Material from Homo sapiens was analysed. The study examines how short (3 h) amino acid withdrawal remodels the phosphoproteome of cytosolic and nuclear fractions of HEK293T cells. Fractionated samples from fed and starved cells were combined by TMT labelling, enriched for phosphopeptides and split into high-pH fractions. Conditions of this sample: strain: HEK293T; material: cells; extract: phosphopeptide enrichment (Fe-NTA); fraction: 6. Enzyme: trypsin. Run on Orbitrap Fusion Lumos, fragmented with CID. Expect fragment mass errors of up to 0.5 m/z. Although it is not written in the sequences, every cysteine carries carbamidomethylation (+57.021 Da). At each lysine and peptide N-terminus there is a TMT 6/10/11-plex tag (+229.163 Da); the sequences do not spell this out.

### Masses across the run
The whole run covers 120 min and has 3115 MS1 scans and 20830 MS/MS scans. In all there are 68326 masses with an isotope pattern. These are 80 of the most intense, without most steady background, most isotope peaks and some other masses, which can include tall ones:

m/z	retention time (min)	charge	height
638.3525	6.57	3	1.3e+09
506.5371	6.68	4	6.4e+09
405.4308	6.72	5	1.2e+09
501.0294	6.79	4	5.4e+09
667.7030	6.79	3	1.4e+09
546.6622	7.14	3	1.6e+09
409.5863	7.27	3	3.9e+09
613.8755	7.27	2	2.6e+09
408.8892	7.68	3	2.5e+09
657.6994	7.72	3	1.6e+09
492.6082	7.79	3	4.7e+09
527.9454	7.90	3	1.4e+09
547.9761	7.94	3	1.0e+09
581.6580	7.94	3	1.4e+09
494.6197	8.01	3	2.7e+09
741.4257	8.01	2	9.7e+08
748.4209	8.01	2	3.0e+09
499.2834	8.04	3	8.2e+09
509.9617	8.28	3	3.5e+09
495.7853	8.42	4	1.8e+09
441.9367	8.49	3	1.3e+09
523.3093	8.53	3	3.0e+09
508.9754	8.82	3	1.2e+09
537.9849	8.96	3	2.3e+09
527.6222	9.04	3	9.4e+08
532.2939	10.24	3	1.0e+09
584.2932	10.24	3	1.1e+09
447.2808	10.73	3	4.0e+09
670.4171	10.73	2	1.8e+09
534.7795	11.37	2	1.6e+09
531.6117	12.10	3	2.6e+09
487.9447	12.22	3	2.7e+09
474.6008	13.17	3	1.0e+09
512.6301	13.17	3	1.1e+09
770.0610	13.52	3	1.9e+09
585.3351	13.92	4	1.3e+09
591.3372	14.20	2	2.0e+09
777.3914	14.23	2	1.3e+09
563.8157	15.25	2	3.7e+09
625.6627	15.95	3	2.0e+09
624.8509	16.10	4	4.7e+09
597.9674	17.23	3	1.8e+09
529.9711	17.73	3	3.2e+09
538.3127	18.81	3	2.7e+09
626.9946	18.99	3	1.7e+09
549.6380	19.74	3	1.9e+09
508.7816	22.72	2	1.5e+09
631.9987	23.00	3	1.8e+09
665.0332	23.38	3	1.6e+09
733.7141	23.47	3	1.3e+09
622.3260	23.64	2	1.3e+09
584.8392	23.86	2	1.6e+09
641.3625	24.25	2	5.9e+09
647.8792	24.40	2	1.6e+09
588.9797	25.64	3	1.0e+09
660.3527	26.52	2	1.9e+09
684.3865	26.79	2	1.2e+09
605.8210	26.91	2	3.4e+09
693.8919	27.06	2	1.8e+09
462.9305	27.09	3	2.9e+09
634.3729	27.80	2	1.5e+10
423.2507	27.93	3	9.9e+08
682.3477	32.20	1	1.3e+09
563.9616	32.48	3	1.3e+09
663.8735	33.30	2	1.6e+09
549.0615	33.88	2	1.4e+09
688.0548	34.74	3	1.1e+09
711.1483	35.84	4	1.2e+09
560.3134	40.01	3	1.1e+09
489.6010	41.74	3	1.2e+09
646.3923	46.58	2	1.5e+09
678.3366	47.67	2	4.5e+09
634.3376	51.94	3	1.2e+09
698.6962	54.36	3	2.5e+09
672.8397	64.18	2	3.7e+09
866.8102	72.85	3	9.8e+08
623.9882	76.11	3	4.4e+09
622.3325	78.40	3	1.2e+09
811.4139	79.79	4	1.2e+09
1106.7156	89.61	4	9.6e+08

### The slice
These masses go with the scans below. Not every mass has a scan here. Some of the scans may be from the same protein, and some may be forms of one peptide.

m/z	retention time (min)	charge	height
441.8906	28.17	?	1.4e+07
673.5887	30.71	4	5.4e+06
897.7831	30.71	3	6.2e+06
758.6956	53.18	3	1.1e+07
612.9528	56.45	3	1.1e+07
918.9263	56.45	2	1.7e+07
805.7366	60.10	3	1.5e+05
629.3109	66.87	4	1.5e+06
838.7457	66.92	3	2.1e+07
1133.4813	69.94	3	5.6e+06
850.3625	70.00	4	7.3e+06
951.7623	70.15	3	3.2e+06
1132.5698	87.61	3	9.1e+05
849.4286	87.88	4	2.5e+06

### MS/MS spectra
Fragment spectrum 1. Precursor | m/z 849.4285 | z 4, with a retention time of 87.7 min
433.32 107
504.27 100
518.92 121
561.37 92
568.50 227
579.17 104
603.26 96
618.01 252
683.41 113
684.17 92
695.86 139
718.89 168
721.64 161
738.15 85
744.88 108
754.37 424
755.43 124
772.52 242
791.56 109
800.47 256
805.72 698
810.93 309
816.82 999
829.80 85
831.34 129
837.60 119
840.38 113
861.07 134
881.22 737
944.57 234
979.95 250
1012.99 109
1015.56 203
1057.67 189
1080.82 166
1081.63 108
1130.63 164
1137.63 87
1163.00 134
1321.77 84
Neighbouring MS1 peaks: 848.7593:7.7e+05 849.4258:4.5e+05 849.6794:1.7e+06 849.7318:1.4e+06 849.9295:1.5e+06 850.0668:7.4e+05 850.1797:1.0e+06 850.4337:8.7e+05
ID: APTAALPQGVVMAAS[Phospho]PGSLHSPQQLAEEATR
P(correct): 0.60
Other candidates: APTAALPQGVVMAASPGSLHS[Phospho]PQQLAEEATR (confidence 0.20); APTAALPQGVVMAASPGSLHSPQQLAEEAT[Phospho]R (confidence 0.05)
Too few site-determining ions to place the modification firmly.
From: cAMP-responsive element modulator (CREM, Q03060)
Annotation under the best match: 861.07 (y16(2+)) | 944.57 (y17(2+)) | 979.95 (y18(2+)) | 1130.63 (y21(2+)) | 881.22 (y25(3+)) | 837.60 (b16-H3PO4(2+)) | 568.50 (b10(2+) or y16-H2O(3+)) | 754.37 (b6 or y21(3+))

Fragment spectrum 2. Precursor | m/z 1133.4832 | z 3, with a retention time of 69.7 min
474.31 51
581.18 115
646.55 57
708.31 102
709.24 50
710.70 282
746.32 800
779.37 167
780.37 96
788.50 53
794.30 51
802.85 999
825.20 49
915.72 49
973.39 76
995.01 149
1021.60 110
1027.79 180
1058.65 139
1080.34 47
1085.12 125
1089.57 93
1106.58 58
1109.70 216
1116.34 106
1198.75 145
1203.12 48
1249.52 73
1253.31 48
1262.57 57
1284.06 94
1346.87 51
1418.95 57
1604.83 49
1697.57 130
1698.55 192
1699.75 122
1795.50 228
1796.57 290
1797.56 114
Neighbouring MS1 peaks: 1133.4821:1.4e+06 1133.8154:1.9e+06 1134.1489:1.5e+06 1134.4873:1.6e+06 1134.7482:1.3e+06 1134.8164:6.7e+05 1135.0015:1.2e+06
ID: MLPHAPGVQMQAIPEDAVHEDS[Phospho]GDEDGED
P(correct): 0.90
From: Histone deacetylase 2 (HDAC2, Q92769)
Annotation: 1698.55 (y15) | 1795.50 (y16) | 474.31 (b2) | 708.31 (b4) | 779.37 (b5) | 581.18 (b9(2+)) | 646.55 (b10(2+)) | 710.70 (b11(2+)) | 746.32 (b12(2+)) | 802.85 (b13(2+)) | 915.72 (b15(2+)) | 973.39 (b16(2+)) | 794.30 (b20(3+)) | 1697.57 (y16-H3PO4) | 709.24 (b4 isotope) | 780.37 (b5 isotope) | 1699.75 (y15 isotope) | 1796.57 (y16 isotope)

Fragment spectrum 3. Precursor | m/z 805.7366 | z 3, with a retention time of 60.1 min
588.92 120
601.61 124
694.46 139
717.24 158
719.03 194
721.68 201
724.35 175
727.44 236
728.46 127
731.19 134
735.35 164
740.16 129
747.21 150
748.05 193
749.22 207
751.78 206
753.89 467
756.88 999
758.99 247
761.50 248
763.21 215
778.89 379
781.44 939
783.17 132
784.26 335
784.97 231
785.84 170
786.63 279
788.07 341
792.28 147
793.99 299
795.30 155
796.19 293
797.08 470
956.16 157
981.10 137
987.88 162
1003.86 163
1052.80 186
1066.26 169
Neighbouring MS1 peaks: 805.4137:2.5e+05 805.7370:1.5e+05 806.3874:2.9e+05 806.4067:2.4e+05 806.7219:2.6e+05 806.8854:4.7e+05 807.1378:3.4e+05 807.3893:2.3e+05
ID: M[Oxidation]LPHAPGVQMQAIPEDAVHE
P(correct): 0.65
From: Histone deacetylase 2 (HDAC2, Q92769), if the peptide is right
Annotation: 796.19 (y7) | 724.35 (b4) | 795.30 (b5) | 588.92 (b9(2+)) | 753.89 (b12(2+)) | 981.10 (b16(2+)) | 1066.26 (b18(2+)) | 756.88 (b19(3+))

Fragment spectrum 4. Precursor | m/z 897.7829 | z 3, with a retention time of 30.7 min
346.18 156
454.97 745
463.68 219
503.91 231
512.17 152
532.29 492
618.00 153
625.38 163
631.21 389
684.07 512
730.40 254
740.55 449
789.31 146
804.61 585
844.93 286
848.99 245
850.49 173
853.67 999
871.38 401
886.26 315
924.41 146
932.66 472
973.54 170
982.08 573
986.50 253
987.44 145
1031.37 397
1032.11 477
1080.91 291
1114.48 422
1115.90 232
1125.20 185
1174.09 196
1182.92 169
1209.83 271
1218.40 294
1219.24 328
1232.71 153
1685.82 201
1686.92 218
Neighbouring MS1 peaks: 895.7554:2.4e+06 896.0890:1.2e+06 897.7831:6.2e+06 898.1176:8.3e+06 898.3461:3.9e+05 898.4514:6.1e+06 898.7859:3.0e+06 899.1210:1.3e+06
ID: HKS[Phospho]DNETNLQQQVVWGNR
P(correct): 0.98
From: C-myc promoter-binding protein (DENND4A, Q7Z401)
Annotation: 346.18 (y3) | 532.29 (y4) | 631.21 (y5) | 730.40 (y6) | 986.50 (y8) | 1114.48 (y9) | 1685.82 (y14) | 503.91 (b4(2+)) | 625.38 (b6(2+)) | 789.31 (b9(2+)) | 853.67 (b10(2+)) | 1080.91 (b14(2+)) | 454.97 (b4-H3PO4(2+)) | 512.17 (b5-H3PO4(2+)) | 684.07 (b8-H3PO4(2+)) | 740.55 (b9-H3PO4(2+)) | 804.61 (b10-H3PO4(2+)) | 932.66 (b12-H3PO4(2+)) | 1031.37 (b13(2+) or b14-H3PO4(2+)) | 987.44 (y8 isotope) | 1686.92 (y14 isotope)

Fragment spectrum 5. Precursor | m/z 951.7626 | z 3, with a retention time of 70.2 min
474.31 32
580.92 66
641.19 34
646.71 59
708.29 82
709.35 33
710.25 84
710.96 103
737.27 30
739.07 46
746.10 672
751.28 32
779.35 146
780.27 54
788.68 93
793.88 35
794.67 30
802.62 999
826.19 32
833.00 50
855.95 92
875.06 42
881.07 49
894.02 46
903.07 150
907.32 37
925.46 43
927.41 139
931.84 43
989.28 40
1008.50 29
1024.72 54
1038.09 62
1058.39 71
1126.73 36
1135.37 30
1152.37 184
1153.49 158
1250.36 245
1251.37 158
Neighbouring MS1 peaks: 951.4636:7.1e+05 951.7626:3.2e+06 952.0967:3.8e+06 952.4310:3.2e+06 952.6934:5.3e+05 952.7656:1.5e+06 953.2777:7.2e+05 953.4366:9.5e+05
Against scan 2, the neutral mass is about 545.16 Da lighter. Recurring here: scan 2's b2, b4, b5, b9(2+), b11(2+), b12(2+) and b13(2+). Shifted by that mass: that scan's y16 to 1250.36 (y11 here).
ID: MLPHAPGVQMQAIPEDAVHEDS[Phospho]GD
P(correct): 0.99
From: Histone deacetylase 2 (HDAC2, Q92769)
Annotation: 739.07 (y6) | 1250.36 (y11) | 1038.09 (y19(2+)) | 474.31 (b2) | 708.29 (b4) | 779.35 (b5) | 580.92 (b9(2+)) | 710.25 (b11(2+)) | 746.10 (b12(2+)) | 802.62 (b13(2+)) | 1008.50 (b17(2+)) | 1126.73 (b19(2+)) | 641.19 (y6-H3PO4) | 1135.37 (y10-H2O) | 1152.37 (y11-H3PO4) | 855.95 (b22-H3PO4(3+)) | 709.35 (b4 isotope) | 780.27 (b5 isotope) | 1251.37 (y11 isotope)

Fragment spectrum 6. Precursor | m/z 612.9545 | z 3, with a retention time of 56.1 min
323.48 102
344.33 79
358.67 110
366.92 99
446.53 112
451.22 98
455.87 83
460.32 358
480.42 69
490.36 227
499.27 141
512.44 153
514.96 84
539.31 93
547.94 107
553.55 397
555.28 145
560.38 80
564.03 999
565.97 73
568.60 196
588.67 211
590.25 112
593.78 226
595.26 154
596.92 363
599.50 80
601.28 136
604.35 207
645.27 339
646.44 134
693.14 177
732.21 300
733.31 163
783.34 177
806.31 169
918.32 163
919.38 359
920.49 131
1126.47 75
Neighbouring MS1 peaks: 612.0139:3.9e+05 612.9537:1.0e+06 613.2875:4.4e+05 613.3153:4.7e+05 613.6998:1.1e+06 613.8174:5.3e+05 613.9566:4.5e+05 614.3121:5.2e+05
ID: AS[Phospho]PPSGLWSPAYASH
P(correct): 0.70
Other candidates: ASPPS[Phospho]GLWSPAYASH (confidence 0.15)
Too few site-determining ions to place the modification firmly.
From: Nuclear pore membrane glycoprotein 210 (NUP210, Q8TEM1)
Annotation under the best match: 645.27 (y6) | 732.21 (y7) | 366.92 (y7(2+)) | 918.32 (y8) | 806.31 (b6) | 919.38 (b7) | 460.32 (b7(2+)) | 553.55 (b8(2+)) | 596.92 (b9(2+)) | 547.94 (b9-H3PO4(2+)) | 646.44 (y6 isotope) | 733.31 (y7 isotope) | 920.49 (b7 isotope)

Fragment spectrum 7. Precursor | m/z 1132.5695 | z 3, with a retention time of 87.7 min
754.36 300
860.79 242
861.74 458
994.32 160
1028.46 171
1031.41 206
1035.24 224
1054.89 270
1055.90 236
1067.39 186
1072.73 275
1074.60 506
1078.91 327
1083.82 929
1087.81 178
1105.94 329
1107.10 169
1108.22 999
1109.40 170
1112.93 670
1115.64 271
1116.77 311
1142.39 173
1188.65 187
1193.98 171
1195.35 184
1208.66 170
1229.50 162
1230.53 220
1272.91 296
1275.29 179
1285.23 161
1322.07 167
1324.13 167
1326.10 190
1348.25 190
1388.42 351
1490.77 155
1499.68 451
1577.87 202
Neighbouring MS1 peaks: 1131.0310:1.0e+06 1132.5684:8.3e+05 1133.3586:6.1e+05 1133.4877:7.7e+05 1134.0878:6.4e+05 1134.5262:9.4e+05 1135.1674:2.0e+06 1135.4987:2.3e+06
ID: APTAALPQGVVMAAS[Phospho]PGSLHSPQQLAEEATR selected as M+1
P(correct): 0.45
Other candidates: APTAALPQGVVMAASPGS[Phospho]LHSPQQLAEEATR selected as M+1 (confidence 0.05)
Too few site-determining ions to place the modification firmly.
From: cAMP-responsive element modulator (CREM, Q03060), if the peptide is right
Annotation under the best match: 1142.39 (y10) | 1229.50 (y11) | 860.79 (y16(2+)) | 1208.66 (y23(2+)) | 1272.91 (y24(2+)) | 1499.68 (y29(2+)) | 1083.82 (b20(2+)) | 1028.46 (y9-NH3) | 1074.60 (b20-H2O(2+)) | 754.36 (b6 or y21(3+))

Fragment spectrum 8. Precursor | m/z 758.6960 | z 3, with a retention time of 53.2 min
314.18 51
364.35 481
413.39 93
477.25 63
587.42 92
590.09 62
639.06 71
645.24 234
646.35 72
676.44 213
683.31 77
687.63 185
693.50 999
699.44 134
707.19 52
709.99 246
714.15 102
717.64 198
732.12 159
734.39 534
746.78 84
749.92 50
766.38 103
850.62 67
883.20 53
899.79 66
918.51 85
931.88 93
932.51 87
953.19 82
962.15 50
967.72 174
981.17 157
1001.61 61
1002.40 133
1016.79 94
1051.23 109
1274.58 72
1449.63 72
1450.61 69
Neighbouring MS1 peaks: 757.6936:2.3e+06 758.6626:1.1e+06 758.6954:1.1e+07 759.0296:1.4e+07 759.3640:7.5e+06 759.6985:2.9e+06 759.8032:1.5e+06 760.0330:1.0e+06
ID: KAS[Phospho]PPSGLWS[Phospho]PAYASH
P(correct): 0.90
Other candidates: KAS[Phospho]PPS[Phospho]GLWSPAYASH (confidence 0.05)
Too few site-determining ions to place the modification firmly.
From: Nuclear pore membrane glycoprotein 210 (NUP210, Q8TEM1)
Annotation under the best match: 314.18 (y3) | 477.25 (y4) | 645.24 (y6) | 1449.63 (y13) | 587.42 (b1) | 639.06 (b8(2+)) | 732.12 (b9(2+)) | 899.79 (b12(2+)) | 981.17 (b13(2+)) | 1016.79 (b14(2+)) | 714.15 (y7-H3PO4) | 676.44 (y13-H3PO4(2+)) | 364.35 (b3-H3PO4(2+)) | 1001.61 (b5-H2O) | 1002.40 (b5-NH3) | 590.09 (b8-H3PO4(2+)) | 683.31 (b9-H3PO4(2+)) | 766.38 (b10-H3PO4(2+)) | 850.62 (b12-H3PO4(2+)) | 931.88 (b13-H3PO4(2+)) | 967.72 (b14-H3PO4(2+)) | 1051.23 (b15-H2O(2+)) | 646.35 (y6 isotope) | 1450.61 (y13 isotope)

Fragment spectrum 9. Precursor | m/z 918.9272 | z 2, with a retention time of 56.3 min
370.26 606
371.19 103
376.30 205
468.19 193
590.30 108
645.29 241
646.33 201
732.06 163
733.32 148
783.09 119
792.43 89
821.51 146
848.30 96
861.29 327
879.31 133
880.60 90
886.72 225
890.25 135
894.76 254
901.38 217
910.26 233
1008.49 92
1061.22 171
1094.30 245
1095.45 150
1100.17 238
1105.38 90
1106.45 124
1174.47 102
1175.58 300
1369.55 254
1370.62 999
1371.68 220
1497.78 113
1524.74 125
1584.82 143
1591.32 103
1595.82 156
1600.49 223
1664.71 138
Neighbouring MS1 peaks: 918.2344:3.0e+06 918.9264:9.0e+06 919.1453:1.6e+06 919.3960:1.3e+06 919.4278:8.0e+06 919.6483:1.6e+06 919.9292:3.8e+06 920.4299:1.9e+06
ID: AS[Phospho]PPSGLWSPAYASH
P(correct): 0.90
From: Nuclear pore membrane glycoprotein 210 (NUP210, Q8TEM1)
Annotation: 645.29 (y6) | 1175.58 (y11) | 1369.55 (y13) | 468.19 (b2) | 1105.38 (b8) | 370.26 (b2-H3PO4) | 821.51 (b7-H3PO4) | 901.38 (b7-H2O) | 1174.47 (b9-H2O) | 371.19 (b2-H3PO4 isotope)

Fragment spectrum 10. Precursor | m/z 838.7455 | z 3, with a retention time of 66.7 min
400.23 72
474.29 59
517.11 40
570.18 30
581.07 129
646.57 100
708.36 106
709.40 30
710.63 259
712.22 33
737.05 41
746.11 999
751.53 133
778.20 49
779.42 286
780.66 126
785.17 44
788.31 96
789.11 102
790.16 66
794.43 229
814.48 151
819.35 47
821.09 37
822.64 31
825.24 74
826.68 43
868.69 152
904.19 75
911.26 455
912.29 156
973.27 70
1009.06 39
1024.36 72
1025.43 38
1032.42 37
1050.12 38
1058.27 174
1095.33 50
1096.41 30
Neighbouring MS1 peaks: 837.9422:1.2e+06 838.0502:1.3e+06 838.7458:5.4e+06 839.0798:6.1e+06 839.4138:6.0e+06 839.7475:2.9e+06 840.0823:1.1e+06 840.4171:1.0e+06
Against scan 5, the neutral mass is about 339.05 Da lighter. Shared peaks include scan 5's b2, b4, b5, b9(2+), b11(2+) and b12(2+). Shifted by that mass, divided by the ion's charge: scan 5's y6 to 400.23 (y3 here), y11 to 911.26 (y8 here), y19(2+) to 868.69 (y16(2+) here).
ID: MLPHAPGVQMQAIPEDAVHED
P(correct): 0.99
From: Histone deacetylase 2 (HDAC2, Q92769)
Annotation: 400.23 (y3) | 570.18 (y5) | 814.48 (y7) | 911.26 (y8) | 1024.36 (y9) | 1095.33 (y10) | 868.69 (y16(2+)) | 904.19 (y17(2+)) | 474.29 (b2) | 708.36 (b4) | 779.42 (b5) | 1032.42 (b8) | 581.07 (b9(2+)) | 646.57 (b10(2+)) | 710.63 (b11(2+)) | 746.11 (b12(2+)) | 1058.27 (b18(2+)) | 751.53 (b19(3+) or a5) | 709.40 (b4 isotope) | 912.29 (y8 isotope) | 1025.43 (y9 isotope) | 1096.41 (y10 isotope)

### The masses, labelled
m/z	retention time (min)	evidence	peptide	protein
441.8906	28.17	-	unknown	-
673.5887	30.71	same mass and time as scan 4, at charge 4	HKS[Phospho]DNETNLQQQVVWGNR	DENND4A
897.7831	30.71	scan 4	HKS[Phospho]DNETNLQQQVVWGNR	DENND4A
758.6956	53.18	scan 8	KAS[Phospho]PPSGLWS[Phospho]PAYASH (site uncertain)	NUP210
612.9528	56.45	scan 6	AS[Phospho]PPSGLWSPAYASH (site uncertain)	NUP210
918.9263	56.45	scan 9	AS[Phospho]PPSGLWSPAYASH	NUP210
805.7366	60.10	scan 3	M[Oxidation]LPHAPGVQMQAIPEDAVHE (uncertain)	HDAC2, if the peptide is right
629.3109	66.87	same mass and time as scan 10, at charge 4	MLPHAPGVQMQAIPEDAVHED	HDAC2
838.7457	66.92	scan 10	MLPHAPGVQMQAIPEDAVHED	HDAC2
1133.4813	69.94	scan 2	MLPHAPGVQMQAIPEDAVHEDS[Phospho]GDEDGED	HDAC2
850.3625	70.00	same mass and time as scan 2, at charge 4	MLPHAPGVQMQAIPEDAVHEDS[Phospho]GDEDGED	HDAC2
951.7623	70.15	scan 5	MLPHAPGVQMQAIPEDAVHEDS[Phospho]GD	HDAC2
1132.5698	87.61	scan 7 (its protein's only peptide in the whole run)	APTAALPQGVVMAAS[Phospho]PGSLHSPQQLAEEATR selected as M+1 (only a guess)	CREM, if the peptide is right (rests on one peptide)
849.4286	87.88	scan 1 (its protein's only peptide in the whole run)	APTAALPQGVVMAAS[Phospho]PGSLHSPQQLAEEATR (site uncertain)	CREM (rests on one peptide)

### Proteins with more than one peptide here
- Scans 2, 5 and 10: 3 peptides of Histone deacetylase 2 (HDAC2, Q92769). These scans cover residues 373-401 of its 488 residues. Scan 3 may belong here too.
- Scans 6, 8 and 9: 2 peptides of Nuclear pore membrane glycoprotein 210 (NUP210, Q8TEM1). These scans cover residues 1872-1887 of its 1887 residues.